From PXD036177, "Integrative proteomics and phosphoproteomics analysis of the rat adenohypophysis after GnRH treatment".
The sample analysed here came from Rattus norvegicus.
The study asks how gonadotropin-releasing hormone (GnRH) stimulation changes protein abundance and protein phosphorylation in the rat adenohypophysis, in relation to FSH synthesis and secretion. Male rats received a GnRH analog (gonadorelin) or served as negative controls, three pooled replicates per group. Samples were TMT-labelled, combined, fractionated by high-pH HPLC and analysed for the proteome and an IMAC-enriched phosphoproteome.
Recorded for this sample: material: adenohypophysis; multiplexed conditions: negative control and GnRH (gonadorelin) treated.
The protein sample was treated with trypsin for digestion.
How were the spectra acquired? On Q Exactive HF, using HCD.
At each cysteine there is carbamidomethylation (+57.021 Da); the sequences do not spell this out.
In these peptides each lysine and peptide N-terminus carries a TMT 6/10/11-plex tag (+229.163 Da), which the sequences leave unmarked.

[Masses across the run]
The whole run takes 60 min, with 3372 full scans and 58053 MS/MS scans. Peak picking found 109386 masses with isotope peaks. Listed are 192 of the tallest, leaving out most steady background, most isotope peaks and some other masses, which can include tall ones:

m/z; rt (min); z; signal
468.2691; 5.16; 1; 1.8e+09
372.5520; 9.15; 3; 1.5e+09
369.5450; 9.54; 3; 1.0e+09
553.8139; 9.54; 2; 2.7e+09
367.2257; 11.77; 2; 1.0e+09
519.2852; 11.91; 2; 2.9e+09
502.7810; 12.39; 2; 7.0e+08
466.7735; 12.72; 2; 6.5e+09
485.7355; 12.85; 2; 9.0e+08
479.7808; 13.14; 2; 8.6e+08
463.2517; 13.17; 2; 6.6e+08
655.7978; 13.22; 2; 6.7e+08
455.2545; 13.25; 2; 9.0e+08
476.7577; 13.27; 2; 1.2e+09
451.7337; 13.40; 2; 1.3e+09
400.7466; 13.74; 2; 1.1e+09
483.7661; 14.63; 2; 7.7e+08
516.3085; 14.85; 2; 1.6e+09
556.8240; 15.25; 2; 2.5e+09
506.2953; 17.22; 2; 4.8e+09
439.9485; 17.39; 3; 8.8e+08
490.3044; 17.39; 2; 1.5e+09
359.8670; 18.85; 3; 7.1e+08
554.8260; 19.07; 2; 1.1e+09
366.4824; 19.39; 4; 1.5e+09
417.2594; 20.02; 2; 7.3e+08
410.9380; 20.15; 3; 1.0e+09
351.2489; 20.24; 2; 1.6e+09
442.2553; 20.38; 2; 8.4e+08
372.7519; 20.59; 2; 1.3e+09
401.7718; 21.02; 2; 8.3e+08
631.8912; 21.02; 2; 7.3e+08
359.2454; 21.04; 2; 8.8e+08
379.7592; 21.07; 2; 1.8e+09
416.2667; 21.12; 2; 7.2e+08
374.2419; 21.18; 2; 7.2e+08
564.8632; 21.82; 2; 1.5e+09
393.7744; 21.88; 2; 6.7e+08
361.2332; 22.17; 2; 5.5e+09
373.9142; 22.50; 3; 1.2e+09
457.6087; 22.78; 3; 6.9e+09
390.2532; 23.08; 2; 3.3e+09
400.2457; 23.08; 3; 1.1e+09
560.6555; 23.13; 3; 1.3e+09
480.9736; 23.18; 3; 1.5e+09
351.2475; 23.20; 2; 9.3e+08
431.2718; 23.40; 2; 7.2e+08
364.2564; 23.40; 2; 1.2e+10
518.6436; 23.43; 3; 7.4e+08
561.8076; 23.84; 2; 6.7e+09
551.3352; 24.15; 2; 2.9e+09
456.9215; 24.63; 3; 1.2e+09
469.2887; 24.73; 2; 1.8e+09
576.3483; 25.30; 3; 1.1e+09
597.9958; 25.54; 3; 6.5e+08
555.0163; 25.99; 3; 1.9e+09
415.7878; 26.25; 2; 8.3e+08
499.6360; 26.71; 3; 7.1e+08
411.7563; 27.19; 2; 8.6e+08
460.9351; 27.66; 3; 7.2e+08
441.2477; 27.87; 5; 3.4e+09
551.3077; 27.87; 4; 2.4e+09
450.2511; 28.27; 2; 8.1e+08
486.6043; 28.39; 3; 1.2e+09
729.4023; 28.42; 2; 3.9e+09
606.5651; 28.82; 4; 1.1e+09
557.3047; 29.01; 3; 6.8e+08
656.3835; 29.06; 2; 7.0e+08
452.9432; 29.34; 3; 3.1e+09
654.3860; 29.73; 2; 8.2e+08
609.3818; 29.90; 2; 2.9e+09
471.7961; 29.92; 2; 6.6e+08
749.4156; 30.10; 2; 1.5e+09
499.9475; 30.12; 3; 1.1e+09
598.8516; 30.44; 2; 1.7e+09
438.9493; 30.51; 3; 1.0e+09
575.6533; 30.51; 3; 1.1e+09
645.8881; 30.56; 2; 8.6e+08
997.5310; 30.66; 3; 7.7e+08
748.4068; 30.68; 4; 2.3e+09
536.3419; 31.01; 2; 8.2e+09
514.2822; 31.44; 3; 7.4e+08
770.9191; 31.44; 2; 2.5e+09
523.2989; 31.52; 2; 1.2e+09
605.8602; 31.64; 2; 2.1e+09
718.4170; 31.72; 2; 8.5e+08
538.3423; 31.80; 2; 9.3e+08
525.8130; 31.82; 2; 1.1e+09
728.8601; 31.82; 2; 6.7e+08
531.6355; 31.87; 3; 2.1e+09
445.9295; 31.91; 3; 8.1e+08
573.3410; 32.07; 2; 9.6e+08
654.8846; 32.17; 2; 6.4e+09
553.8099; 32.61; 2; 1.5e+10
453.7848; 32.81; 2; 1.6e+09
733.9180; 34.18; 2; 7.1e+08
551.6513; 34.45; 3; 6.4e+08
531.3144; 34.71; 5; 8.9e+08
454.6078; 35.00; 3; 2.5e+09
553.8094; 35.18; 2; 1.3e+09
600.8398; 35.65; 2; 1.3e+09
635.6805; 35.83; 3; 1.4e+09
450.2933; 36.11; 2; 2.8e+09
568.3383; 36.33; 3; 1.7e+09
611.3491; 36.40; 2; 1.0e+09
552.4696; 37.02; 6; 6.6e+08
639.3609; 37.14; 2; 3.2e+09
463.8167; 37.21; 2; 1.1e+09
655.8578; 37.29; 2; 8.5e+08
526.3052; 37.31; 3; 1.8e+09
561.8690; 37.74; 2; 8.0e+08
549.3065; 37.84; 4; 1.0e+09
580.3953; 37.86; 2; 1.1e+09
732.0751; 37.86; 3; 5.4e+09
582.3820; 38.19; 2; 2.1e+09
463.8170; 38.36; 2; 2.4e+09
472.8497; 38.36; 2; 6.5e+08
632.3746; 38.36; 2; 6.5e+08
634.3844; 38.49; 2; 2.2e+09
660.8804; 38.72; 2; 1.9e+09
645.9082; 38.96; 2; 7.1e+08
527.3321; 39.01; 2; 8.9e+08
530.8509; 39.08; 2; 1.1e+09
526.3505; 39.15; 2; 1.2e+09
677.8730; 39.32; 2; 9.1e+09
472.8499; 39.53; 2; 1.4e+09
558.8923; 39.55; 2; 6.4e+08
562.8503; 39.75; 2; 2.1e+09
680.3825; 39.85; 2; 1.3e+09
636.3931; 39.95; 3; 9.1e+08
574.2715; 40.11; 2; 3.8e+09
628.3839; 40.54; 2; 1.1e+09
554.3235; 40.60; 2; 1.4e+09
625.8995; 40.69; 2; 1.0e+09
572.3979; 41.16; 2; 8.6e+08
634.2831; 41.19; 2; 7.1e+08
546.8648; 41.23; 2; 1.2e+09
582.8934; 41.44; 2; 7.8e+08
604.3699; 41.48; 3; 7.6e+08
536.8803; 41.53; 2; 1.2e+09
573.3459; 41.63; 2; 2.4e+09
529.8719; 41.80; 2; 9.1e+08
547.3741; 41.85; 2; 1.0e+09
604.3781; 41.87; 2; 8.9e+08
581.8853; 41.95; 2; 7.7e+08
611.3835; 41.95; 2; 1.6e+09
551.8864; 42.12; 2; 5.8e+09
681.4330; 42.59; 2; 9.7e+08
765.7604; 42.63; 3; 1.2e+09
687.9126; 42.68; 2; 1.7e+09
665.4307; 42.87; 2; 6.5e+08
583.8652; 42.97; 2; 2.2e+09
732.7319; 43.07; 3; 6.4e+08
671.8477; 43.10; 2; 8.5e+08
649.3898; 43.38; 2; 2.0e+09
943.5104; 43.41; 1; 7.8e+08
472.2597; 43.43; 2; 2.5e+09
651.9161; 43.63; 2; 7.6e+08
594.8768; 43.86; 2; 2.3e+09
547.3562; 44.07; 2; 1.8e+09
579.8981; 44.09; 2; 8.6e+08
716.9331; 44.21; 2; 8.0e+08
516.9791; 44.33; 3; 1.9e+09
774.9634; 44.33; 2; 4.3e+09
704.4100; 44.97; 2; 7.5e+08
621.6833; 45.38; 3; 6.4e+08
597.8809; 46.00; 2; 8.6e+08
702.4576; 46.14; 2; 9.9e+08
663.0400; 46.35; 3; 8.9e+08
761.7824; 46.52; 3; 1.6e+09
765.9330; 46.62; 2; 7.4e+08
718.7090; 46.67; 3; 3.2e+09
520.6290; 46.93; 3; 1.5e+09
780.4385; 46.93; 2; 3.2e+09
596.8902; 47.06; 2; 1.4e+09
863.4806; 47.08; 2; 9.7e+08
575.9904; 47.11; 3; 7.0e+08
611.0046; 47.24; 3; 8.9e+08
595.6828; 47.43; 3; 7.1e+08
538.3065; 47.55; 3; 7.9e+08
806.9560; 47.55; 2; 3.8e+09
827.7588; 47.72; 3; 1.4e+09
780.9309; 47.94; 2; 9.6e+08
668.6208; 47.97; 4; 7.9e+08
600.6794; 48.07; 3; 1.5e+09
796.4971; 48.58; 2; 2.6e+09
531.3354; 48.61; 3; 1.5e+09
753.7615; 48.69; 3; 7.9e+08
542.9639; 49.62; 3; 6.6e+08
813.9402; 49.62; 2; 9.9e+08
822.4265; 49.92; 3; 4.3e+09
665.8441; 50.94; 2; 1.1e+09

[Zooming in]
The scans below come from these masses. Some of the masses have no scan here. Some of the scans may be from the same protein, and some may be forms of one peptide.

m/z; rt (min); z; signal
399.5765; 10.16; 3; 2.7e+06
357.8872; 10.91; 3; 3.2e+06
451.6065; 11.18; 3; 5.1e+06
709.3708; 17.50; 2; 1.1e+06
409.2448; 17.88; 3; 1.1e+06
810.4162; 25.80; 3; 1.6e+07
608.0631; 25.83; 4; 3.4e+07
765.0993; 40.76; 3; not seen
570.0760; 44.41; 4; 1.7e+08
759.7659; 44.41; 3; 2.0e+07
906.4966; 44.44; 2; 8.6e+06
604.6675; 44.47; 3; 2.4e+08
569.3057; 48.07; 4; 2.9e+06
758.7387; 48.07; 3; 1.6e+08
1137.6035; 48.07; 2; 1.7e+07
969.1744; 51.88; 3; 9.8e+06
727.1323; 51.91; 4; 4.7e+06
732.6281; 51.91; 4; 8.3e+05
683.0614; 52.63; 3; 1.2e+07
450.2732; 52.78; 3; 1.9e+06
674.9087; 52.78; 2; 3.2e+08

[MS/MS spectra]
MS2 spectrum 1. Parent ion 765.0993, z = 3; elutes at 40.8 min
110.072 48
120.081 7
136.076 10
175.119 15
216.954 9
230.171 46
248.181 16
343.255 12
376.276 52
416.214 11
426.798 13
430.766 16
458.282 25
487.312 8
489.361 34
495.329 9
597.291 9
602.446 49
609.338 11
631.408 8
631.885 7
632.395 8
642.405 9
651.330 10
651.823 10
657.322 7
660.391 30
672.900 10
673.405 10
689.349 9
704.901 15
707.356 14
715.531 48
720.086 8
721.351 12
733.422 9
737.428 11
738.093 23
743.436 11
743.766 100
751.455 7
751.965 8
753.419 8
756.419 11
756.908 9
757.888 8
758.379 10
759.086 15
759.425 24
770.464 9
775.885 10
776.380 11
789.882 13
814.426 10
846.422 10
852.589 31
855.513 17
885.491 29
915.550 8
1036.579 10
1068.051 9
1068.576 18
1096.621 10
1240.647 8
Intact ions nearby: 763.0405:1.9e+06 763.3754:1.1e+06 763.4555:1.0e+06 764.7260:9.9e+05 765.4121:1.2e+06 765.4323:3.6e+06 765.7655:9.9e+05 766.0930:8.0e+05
Labelled peaks:
110.072  H immonium
230.171  tag ion
343.255  b1
376.276  y1
426.798  y5^2
458.282  b2
489.361  y2
495.329  y6^2
602.446  y3
642.405  b4
672.900  y10-CH4SO^2
673.405  y10-CH4SO^2 13C
704.901  y10^2
715.531  y4
721.351  b11^2
743.766  parent-CH4SO^3
759.425  parent-NH3^3
770.464  b5
789.882  b12^2
846.422  b13^2
852.589  y5
885.491  b6
1240.647  b10-CH4SO
Top candidate: LDALQDTGM(+15.99)NHHLLLK
Probability correct: 99%
Protein: Nucleobindin-2 (Nucb2, Q9JI85)

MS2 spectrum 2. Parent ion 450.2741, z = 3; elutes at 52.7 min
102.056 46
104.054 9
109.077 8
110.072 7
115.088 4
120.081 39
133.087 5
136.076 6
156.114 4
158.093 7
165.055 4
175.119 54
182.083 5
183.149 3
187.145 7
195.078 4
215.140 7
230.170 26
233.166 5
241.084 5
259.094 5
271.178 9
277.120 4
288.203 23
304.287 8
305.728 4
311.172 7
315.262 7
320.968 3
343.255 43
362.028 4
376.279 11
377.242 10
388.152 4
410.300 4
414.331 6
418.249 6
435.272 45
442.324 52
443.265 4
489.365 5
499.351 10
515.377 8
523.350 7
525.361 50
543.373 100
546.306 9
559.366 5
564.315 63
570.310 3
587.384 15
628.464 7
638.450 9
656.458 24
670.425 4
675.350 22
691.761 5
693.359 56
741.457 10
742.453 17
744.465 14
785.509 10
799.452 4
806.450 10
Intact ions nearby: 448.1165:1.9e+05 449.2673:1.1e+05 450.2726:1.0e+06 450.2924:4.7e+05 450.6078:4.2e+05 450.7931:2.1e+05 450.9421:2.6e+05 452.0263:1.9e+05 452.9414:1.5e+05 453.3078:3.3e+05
Labelled peaks:
102.056  E immonium
120.081  F immonium
158.093  y1-NH3
175.119  y1
187.145  TL-CO internal
215.140  TL internal
230.170  tag ion
241.084  EE-H2O internal
259.094  EE internal
271.178  y2-NH3
277.120  EF internal
288.203  y2
315.262  a1
343.255  b1
414.331  a2
418.249  y3-NH3
435.272  y3
442.324  b2
515.377  a3
525.361  b3-H2O
543.373  b3
546.306  y4-H2O
564.315  y4
628.464  a4
638.450  b4-H2O
656.458  b4
675.350  y5-H2O
693.359  y5
785.509  b5
806.450  y6
Top candidate: LVTLEEFLR
Probability correct: 99%
Protein: Nucleobindin-2 (Nucb2, Q9JI85)

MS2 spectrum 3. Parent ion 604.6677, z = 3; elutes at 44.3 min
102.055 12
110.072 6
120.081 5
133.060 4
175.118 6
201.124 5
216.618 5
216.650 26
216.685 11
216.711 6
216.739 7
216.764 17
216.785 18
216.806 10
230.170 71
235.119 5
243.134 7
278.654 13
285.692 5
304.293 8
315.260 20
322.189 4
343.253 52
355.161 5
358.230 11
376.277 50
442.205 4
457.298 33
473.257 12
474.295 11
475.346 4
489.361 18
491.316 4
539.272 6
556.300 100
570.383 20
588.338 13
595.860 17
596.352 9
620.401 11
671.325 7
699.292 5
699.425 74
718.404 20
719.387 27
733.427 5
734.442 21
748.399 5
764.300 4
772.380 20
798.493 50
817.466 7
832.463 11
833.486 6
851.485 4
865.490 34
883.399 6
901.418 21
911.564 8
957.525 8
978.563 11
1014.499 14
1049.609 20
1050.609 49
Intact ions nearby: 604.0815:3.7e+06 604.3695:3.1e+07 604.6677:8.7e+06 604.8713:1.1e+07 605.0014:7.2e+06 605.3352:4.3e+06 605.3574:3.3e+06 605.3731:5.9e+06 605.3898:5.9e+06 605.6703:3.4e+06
Labelled peaks:
102.055  E immonium
110.072  H immonium
120.081  F immonium
175.118  y1
230.170  tag ion
278.654  y4^2
322.189  y2
358.230  b1
442.205  y7-H2O^2
457.298  b2
539.272  y4-NH3
556.300  y4
570.383  b3
671.325  y5
699.425  b4
772.380  y6
798.493  b5
901.418  y7
1014.499  y8
Top candidate: QVIEVLETDPHFR
Probability correct: 99%
Protein: Nucleobindin-2 (Nucb2, Q9JI85)

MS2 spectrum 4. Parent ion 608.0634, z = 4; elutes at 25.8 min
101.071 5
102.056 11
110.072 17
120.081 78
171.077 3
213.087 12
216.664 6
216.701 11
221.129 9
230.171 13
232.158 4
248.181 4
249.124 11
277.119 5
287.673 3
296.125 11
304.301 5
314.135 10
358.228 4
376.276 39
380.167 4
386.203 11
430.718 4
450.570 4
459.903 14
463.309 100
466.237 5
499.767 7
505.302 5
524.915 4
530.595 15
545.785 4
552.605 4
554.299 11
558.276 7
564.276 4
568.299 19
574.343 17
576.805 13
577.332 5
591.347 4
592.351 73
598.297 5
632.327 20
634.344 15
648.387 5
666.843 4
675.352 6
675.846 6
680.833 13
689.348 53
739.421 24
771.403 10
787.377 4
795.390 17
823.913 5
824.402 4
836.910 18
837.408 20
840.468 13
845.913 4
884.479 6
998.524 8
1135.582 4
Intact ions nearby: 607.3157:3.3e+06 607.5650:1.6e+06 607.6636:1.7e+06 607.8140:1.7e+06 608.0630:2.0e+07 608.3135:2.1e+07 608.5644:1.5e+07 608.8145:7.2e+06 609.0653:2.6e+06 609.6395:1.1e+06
Labelled peaks:
101.071  Q immonium
102.056  E immonium
110.072  H immonium
120.081  F immonium
213.087  PD internal
221.129  TF-CO internal
230.171  tag ion
232.158  y2^2
249.124  TF internal
277.119  FE internal
287.673  y3-H2O^2
296.125  PDT-H2O internal
314.135  PDT internal
358.228  b1
376.276  y1
380.167  NHQ internal
386.203  b4^2
459.903  b9^3
463.309  y2
499.767  b6^2
505.302  b2
530.595  b11^3
564.276  b12^3
568.299  b7^2
574.343  y3-H2O
592.351  y3
632.327  b8^2
634.344  b3
680.833  b9-NH3^2
689.348  b9^2
739.421  y4
771.403  b4
795.390  b11^2
836.910  b12-H2O^2
837.408  b12-NH3^2
840.468  y5
845.913  b12^2
884.479  b5
998.524  b6
1135.582  b7
Top candidate: QFEHLNHQNPDTFESK
Probability correct: 99%
Protein: Nucleobindin-2 (Nucb2, Q9JI85)

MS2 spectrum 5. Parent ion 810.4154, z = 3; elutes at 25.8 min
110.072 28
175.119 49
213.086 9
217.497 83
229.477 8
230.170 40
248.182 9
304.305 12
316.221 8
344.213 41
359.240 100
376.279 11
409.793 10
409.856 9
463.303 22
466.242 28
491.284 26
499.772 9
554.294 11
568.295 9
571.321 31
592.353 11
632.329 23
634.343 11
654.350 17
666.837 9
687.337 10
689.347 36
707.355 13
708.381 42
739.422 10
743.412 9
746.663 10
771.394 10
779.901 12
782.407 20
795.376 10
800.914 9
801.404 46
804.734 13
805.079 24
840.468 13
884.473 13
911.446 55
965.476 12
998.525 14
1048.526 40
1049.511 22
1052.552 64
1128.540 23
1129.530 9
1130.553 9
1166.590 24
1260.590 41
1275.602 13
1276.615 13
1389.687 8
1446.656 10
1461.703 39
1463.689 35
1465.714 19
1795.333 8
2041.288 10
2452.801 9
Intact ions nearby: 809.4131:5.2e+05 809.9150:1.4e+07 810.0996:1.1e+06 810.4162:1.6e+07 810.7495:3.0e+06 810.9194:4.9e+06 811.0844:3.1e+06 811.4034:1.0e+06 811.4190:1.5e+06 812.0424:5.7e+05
The same neutral mass as scan 4, in a different charge state and at about the same time. The peaks in common include that scan's b8^2, b9^2, b11^2, y1, y2, y3, y4 and y5.
Labelled peaks:
110.072  H immonium
230.170  tag ion
376.279  y1
463.303  y2
499.772  b6^2
568.295  b7^2
592.353  y3
632.329  b8^2
634.343  b3
689.347  b9^2
707.355  y10-H2O^2
739.422  y4
771.394  b4
795.376  b11^2
804.734  parent-NH3^3
840.468  y5
884.473  b5
998.525  b6
1052.552  y7
1166.590  y8
1276.615  y9-H2O
Top candidate: QFEHLNHQNPDTFESK
Probability correct: 99%
Protein: Nucleobindin-2 (Nucb2, Q9JI85)

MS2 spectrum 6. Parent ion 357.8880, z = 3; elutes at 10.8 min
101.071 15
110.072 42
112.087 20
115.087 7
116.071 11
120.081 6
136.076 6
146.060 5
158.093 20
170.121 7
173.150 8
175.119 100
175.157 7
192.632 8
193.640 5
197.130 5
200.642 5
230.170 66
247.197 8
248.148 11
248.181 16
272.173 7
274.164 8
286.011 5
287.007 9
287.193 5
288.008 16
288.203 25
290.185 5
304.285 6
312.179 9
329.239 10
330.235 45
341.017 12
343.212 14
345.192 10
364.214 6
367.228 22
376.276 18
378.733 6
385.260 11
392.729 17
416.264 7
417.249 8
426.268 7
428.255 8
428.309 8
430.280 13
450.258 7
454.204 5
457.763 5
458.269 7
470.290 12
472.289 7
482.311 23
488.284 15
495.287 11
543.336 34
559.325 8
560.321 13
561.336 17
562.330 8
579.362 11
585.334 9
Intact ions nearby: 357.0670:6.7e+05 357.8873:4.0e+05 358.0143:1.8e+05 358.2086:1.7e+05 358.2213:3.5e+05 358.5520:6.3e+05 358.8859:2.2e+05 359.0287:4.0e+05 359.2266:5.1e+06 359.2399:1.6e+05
Labelled peaks:
112.087  R-NH3 immonium
158.093  y1-NH3
175.119  y1
193.640  b1^2
230.170  tag ion
288.203  y2
392.729  b5^2
417.249  y3
470.290  b2-NH3
488.284  y4
585.334  y5
Top candidate: RTPAEIR
Probability correct: 99%
Protein: DnaJ homolog subfamily C member 11 (Dnajc11, A6IUF7)

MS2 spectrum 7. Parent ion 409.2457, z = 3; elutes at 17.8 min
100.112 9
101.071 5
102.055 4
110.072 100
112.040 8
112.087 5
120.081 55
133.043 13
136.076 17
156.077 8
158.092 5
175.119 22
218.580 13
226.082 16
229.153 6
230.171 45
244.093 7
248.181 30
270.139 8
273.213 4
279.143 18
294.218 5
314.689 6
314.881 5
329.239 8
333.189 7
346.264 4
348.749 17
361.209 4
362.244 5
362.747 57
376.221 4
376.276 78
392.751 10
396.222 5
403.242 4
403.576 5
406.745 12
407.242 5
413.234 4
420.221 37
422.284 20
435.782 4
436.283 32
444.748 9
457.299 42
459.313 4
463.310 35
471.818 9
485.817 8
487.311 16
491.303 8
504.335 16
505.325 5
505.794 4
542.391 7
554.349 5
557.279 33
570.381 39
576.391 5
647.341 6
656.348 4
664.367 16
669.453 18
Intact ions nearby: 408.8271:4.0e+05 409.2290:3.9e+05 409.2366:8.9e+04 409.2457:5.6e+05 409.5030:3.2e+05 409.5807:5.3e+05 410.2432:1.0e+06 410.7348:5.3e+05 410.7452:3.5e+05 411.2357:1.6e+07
Labelled peaks:
101.071  Q immonium
110.072  H immonium
112.087  R-NH3 immonium
158.092  y1-NH3
175.119  y1
230.171  tag ion
270.139  y5-H2O^2
279.143  y5^2
329.239  b1
333.189  y3
403.242  parent-H2O^3
403.576  parent-H2O^3 13C
420.221  y4
457.299  b2
542.391  a3
557.279  y5
570.381  b3
656.348  y6
669.453  b4
Top candidate: VQLVHSGTR
Probability correct: 99%
Protein: Serine/threonine-protein kinase SMG1 (Smg1, A0A8I6GK52)

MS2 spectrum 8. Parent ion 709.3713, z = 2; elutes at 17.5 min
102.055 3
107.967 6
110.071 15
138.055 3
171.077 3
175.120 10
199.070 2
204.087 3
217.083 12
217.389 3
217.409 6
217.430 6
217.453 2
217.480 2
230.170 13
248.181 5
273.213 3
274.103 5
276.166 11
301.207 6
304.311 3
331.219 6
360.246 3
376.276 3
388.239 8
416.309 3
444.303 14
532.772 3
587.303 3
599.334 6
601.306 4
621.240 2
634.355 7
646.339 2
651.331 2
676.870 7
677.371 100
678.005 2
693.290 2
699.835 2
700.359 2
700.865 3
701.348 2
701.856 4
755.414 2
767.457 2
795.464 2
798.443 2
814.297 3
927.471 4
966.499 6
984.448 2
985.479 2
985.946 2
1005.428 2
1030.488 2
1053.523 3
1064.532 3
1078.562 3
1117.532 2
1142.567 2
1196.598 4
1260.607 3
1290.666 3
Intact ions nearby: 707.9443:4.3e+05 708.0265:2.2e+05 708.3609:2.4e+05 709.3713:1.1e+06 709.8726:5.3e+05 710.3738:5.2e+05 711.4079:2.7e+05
Labelled peaks:
102.055  E immonium
175.120  y1
230.170  tag ion
273.213  a1
276.166  y2
301.207  b1
360.246  a2
388.239  b2
599.334  b4
677.371  parent-CH4SO^2
700.359  parent-H2O^2
700.865  parent-H2O^2 13C
767.457  a6
795.464  b6
966.499  y9-CH4SO
1030.488  y9
1117.532  y10
1142.567  b9
Top candidate: ASPNPVAM(+15.99)ETR
Probability correct: 99%
Protein: Sin3A associated protein 130 (Sap130, A0ABK0MAF5)

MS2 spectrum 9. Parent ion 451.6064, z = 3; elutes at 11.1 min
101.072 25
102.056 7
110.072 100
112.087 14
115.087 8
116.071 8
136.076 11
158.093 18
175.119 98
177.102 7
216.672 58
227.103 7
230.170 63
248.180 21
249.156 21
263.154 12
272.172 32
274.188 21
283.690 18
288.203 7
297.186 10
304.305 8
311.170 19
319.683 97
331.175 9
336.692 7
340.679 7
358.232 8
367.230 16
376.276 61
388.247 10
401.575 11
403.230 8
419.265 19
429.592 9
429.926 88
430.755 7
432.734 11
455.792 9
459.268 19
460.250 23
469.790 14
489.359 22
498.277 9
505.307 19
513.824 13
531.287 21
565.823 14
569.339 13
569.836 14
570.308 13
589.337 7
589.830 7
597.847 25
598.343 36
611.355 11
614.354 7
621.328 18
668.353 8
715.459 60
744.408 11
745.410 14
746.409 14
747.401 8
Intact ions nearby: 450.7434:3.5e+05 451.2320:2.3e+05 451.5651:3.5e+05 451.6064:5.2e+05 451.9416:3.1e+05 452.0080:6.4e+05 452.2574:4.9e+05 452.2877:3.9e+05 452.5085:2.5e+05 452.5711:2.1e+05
Labelled peaks:
102.056  E immonium
110.072  H immonium
112.087  R-NH3 immonium
230.170  tag ion
311.170  b3-NH3^2
319.683  b3^2
358.232  y4^2
367.230  b1
376.276  y1
432.734  b5^2
489.359  y2
621.328  b3-NH3
715.459  y4
Top candidate: HRDPELK
Probability correct: 90%
Protein: DnaJ homolog subfamily C member 11 (Dnajc11, A6IUF7)

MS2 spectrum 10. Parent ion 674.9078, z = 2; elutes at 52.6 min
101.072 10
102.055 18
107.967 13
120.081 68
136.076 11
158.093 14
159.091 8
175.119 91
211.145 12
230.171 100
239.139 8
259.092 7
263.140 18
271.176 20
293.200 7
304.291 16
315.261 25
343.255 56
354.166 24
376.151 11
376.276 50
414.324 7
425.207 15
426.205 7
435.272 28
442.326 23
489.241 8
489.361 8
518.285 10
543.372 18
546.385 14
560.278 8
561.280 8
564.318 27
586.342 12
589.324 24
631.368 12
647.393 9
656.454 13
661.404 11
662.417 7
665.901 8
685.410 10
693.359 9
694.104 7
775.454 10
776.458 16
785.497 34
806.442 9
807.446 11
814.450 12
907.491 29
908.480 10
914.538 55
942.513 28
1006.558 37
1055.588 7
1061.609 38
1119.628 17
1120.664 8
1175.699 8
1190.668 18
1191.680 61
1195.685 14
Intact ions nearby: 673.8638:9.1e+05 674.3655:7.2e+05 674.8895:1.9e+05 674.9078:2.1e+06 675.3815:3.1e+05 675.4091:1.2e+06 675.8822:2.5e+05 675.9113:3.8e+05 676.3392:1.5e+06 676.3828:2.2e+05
The same neutral mass as scan 2, at another charge and at about the same time. Recurring here: that scan's b3, b4, b5, y1, y3, y4, y5 and y6.
Labelled peaks:
102.055  E immonium
120.081  F immonium
158.093  y1-NH3
175.119  y1
230.171  tag ion
259.092  EE internal
271.176  y2-NH3
315.261  a1
343.255  b1
414.324  a2
435.272  y3
442.326  b2
543.372  b3
564.318  y4
656.454  b4
665.901  parent-H2O^2
693.359  y5
785.497  b5
806.442  y6
907.491  y7
914.538  b6
1006.558  y8
1061.609  b7
Top candidate: LVTLEEFLR
Probability correct: 99%
Protein: Nucleobindin-2 (Nucb2, Q9JI85)

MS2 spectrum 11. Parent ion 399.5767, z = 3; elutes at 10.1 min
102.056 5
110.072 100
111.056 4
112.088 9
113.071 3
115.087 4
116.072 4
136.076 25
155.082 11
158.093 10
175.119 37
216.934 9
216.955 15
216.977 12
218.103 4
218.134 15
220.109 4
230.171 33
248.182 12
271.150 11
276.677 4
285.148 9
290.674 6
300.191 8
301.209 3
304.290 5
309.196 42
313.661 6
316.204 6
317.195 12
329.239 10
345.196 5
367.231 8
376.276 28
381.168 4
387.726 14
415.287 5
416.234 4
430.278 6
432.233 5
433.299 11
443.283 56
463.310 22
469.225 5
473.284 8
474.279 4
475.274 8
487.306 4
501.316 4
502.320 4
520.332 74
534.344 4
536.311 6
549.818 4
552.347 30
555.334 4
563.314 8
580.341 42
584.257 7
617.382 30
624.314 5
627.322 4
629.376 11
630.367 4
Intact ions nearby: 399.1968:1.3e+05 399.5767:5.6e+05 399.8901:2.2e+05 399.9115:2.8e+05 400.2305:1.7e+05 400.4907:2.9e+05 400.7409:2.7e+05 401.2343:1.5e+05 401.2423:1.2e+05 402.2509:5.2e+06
Labelled peaks:
110.072  H immonium
155.082  PG internal
230.171  tag ion
290.674  b3^2
300.191  y4-H2O^2
309.196  y4^2
329.239  b1
376.276  y1
415.287  a2
443.283  b2
463.310  y2
502.320  y3-H2O
520.332  y3
552.347  a3
563.314  b3-NH3
580.341  b3
617.382  y4
Top candidate: VNHPGSK
Probability correct: 99%
Protein: Nucleobindin-2 (Nucb2, Q9JI85)

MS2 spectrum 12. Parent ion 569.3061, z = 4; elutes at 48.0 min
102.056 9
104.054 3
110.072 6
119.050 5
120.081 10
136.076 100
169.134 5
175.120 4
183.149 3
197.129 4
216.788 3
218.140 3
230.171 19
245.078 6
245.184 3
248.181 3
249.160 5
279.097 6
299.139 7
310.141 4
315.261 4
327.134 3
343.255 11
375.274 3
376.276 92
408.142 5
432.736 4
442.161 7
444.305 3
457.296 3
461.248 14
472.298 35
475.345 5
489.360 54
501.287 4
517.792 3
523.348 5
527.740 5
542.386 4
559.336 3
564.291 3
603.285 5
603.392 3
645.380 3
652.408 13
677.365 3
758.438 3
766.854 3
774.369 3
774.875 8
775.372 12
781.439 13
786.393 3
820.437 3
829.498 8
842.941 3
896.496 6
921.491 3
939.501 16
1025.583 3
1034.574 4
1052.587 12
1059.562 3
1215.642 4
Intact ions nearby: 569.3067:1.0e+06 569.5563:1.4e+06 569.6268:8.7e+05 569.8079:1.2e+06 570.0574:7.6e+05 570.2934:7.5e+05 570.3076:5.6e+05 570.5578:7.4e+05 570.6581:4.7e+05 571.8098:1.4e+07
Labelled peaks:
102.056  E immonium
136.076  Y immonium
230.171  tag ion
245.078  DE internal
245.184  y2^2
279.097  YD internal
299.139  YY-CO internal
310.141  PPD internal
315.261  a1
327.134  YY internal
343.255  b1
376.276  y1
408.142  YDE internal
442.161  YYD internal
444.305  a2
472.298  b2
489.360  y2
781.439  b5
896.496  y5
921.491  b7-H2O
939.501  b7
1034.574  b8-H2O
1052.587  b8
1059.562  y6
1215.642  b9
Top candidate: IEPPDTGLYYDEYLK
Probability correct: 99%
Protein: Nucleobindin-2 (Nucb2, Q9JI85)

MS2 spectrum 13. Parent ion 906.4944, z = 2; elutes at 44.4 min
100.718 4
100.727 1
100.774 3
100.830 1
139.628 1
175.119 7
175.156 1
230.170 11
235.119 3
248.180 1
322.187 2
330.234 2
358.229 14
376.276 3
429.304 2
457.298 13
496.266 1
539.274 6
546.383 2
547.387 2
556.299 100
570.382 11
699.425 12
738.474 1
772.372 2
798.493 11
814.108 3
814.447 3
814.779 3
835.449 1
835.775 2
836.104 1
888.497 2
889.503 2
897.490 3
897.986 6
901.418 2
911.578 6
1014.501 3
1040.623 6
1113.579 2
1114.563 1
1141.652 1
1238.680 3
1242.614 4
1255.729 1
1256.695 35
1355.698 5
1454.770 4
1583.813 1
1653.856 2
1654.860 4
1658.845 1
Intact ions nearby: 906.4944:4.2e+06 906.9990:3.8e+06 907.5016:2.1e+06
Same neutral mass as scan 3, in a different charge state and at about the same time. Recurring here: that scan's b4, b5, y1, y2, y4, y6, y7 and y8.
Labelled peaks:
175.119  y1
230.170  tag ion
235.119  PH internal
322.187  y2
330.234  a1
358.229  b1
429.304  a2
457.298  b2
539.274  y4-NH3
556.299  y4
570.382  b3
699.425  b4
772.372  y6
798.493  b5
897.490  parent-H2O^2
897.986  parent-NH3^2
901.418  y7
911.578  b6
1014.501  y8
1040.623  b7
1113.579  y9
1238.680  b9-H2O
1242.614  y10
1256.695  b9
1355.698  y11
1454.770  y12
Top candidate: QVIEVLETDPHFR
Probability correct: 99%
Protein: Nucleobindin-2 (Nucb2, Q9JI85)

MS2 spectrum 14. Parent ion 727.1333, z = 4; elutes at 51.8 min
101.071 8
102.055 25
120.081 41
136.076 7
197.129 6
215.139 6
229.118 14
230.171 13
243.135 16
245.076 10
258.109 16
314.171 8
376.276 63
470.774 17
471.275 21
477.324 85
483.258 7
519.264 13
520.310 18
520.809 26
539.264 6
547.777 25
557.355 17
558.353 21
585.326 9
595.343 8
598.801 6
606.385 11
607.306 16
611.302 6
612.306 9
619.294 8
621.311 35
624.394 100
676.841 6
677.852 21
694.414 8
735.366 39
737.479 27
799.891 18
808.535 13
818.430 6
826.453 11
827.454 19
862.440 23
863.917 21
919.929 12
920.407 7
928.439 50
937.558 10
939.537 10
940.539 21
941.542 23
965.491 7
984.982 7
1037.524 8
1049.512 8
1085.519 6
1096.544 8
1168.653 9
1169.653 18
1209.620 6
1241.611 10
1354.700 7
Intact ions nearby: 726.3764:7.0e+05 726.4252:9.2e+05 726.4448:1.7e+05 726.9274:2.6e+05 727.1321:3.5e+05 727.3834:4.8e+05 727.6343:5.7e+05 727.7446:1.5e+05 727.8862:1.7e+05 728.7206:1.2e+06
Labelled peaks:
101.071  Q immonium
102.055  E immonium
120.081  F immonium
215.139  EL-CO internal
229.118  LD internal
230.171  tag ion
243.135  EL internal
245.076  DE internal
258.109  EQ internal
314.171  LEA internal
376.276  y1
477.324  y2
519.264  b7^2
539.264  b8-NH3^2
547.777  b8^2
595.343  b3
606.385  y3-H2O
607.306  y19^4
612.306  b9-H2O^2
621.311  b9^2
624.394  y3
677.852  b10^2
694.414  b4
735.366  b11^2
737.479  y4
799.891  b12^2
863.917  b13^2
919.929  b14-NH3^2
928.439  b14^2
937.558  y6
984.982  b15^2
1037.524  b7
1049.512  b16^2
1241.611  b9
1354.700  b10
Top candidate: LHDVNNDGFLDEQELEALFTK
Probability correct: 99%
Protein: Nucleobindin-2 (Nucb2, Q9JI85)

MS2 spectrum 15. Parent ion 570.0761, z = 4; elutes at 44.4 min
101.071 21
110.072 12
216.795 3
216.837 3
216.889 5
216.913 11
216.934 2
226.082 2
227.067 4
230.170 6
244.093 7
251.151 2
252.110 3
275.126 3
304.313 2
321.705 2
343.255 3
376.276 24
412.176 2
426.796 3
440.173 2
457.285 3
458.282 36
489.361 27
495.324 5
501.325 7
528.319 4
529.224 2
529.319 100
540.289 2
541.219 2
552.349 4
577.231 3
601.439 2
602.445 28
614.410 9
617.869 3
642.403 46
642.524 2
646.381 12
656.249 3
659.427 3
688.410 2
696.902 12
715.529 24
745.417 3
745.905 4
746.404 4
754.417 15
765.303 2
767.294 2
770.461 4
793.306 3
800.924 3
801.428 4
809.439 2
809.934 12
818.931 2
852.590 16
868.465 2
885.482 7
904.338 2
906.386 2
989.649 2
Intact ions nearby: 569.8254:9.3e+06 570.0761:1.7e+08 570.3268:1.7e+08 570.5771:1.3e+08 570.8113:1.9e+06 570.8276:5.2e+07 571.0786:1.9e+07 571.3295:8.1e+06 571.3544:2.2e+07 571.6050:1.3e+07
Against scan 1, this peptide measures about 16.00 Da lighter. Shared peaks include that scan's b6, y1, y2, y3, y4, y5, y5^2 and y6^2. Moved by the same mass, divided by the ion's charge: scan 1's y10^2 to 696.902.
Labelled peaks:
101.071  Q immonium
110.072  H immonium
230.170  tag ion
244.093  QD internal
251.151  HL internal
252.110  NH internal
275.126  HH internal
343.255  b1
376.276  y1
426.796  y5^2
440.173  GMNH internal
458.282  b2
489.361  y2
495.324  y6^2
501.325  a3
529.319  b3
552.349  y7^2
602.445  y3
614.410  a4
617.869  y8^2
642.403  b4
646.381  y9^2
696.902  y10^2
715.529  y4
745.417  y11-H2O^2
745.905  y11-NH3^2
746.404  y11-NH3^2 13C
754.417  y11^2
770.461  b5
809.439  y12-H2O^2
809.934  y12-NH3^2
852.590  y5
868.465  b6-NH3
885.482  b6
989.649  y6
Top candidate: LDALQDTGMNHHLLLK
Probability correct: 99%
Protein: Nucleobindin-2 (Nucb2, Q9JI85)

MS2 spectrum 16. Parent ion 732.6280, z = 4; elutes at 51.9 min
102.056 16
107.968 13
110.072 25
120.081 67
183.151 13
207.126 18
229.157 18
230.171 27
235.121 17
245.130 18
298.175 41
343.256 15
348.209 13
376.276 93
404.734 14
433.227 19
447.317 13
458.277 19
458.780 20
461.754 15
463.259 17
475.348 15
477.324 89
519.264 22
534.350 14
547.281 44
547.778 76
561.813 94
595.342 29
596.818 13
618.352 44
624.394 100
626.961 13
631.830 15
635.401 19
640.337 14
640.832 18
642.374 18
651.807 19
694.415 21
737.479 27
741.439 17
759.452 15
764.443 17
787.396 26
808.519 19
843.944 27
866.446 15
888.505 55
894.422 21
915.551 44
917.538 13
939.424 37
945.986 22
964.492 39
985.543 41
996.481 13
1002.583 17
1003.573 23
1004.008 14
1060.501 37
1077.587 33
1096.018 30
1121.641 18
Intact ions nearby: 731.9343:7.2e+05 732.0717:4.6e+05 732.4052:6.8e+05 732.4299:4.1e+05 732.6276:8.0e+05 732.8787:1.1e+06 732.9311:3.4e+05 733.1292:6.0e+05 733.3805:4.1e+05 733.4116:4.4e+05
Compared with scan 14, the neutral mass is about 21.98 Da heavier. Recurring here: that scan's b3, b4, b7^2, b8^2, y1, y2, y3 and y4. Shifted by that mass, divided by the ion's charge: scan 14's b14^2 to 939.424, b16^2 to 1060.501.
Labelled peaks:
102.056  E immonium
110.072  H immonium
120.081  F immonium
230.171  tag ion
298.175  b3^2
343.256  b1
376.276  y1
404.734  b5^2
461.754  b6^2
477.324  y2
519.264  b7^2
547.778  b8^2
595.342  b3
624.394  y3
694.415  b4
737.479  y4
787.396  y11^2
808.519  y5
843.944  y12^2
939.424  b14^2
945.986  y14^2
1060.501  b16^2
1096.018  b17^2
Top candidate: LHDVNNDGFLDEQELEALFTK with a sodium ion in place of a proton (+21.982 Da); the site is not settled
Probability correct: 90%
Protein: Nucleobindin-2 (Nucb2, Q9JI85)

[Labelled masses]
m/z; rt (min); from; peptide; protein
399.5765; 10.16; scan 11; VNHPGSK; Nucb2
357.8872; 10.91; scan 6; RTPAEIR; Dnajc11
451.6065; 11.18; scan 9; HRDPELK; Dnajc11
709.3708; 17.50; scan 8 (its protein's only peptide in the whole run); ASPNPVAM(+15.99)ETR; Sap130 (rests on one peptide)
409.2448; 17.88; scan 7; VQLVHSGTR; Smg1
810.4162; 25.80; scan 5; QFEHLNHQNPDTFESK; Nucb2
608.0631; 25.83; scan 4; QFEHLNHQNPDTFESK; Nucb2
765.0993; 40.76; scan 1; LDALQDTGM(+15.99)NHHLLLK; Nucb2
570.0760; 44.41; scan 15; LDALQDTGMNHHLLLK; Nucb2
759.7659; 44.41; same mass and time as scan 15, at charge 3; LDALQDTGMNHHLLLK; Nucb2
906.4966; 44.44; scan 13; QVIEVLETDPHFR; Nucb2
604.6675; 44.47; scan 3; QVIEVLETDPHFR; Nucb2
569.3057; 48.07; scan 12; IEPPDTGLYYDEYLK; Nucb2
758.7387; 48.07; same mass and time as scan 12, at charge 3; IEPPDTGLYYDEYLK; Nucb2
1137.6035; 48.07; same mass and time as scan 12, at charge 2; IEPPDTGLYYDEYLK; Nucb2
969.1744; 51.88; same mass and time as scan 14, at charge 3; LHDVNNDGFLDEQELEALFTK; Nucb2
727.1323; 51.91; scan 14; LHDVNNDGFLDEQELEALFTK; Nucb2
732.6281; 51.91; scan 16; LHDVNNDGFLDEQELEALFTK + a sodium ion in place of a proton (+21.982 Da) (site open); Nucb2
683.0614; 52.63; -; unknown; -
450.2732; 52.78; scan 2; LVTLEEFLR; Nucb2
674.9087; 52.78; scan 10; LVTLEEFLR; Nucb2

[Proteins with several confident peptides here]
- Scans 1, 2, 3, 4, 5, 10, 11, 12, 13, 14, 15 and 16: 7 peptides of Nucleobindin-2 (Nucb2, Q9JI85). These scans cover residues 45-72, 122-153, 220-226, 252-272 and 312-320 of its 420 residues.
- Scans 6 and 9: 2 peptides of DnaJ homolog subfamily C member 11 (Dnajc11, A6IUF7). These scans cover residues 46-52 and 98-104 of its 559 residues.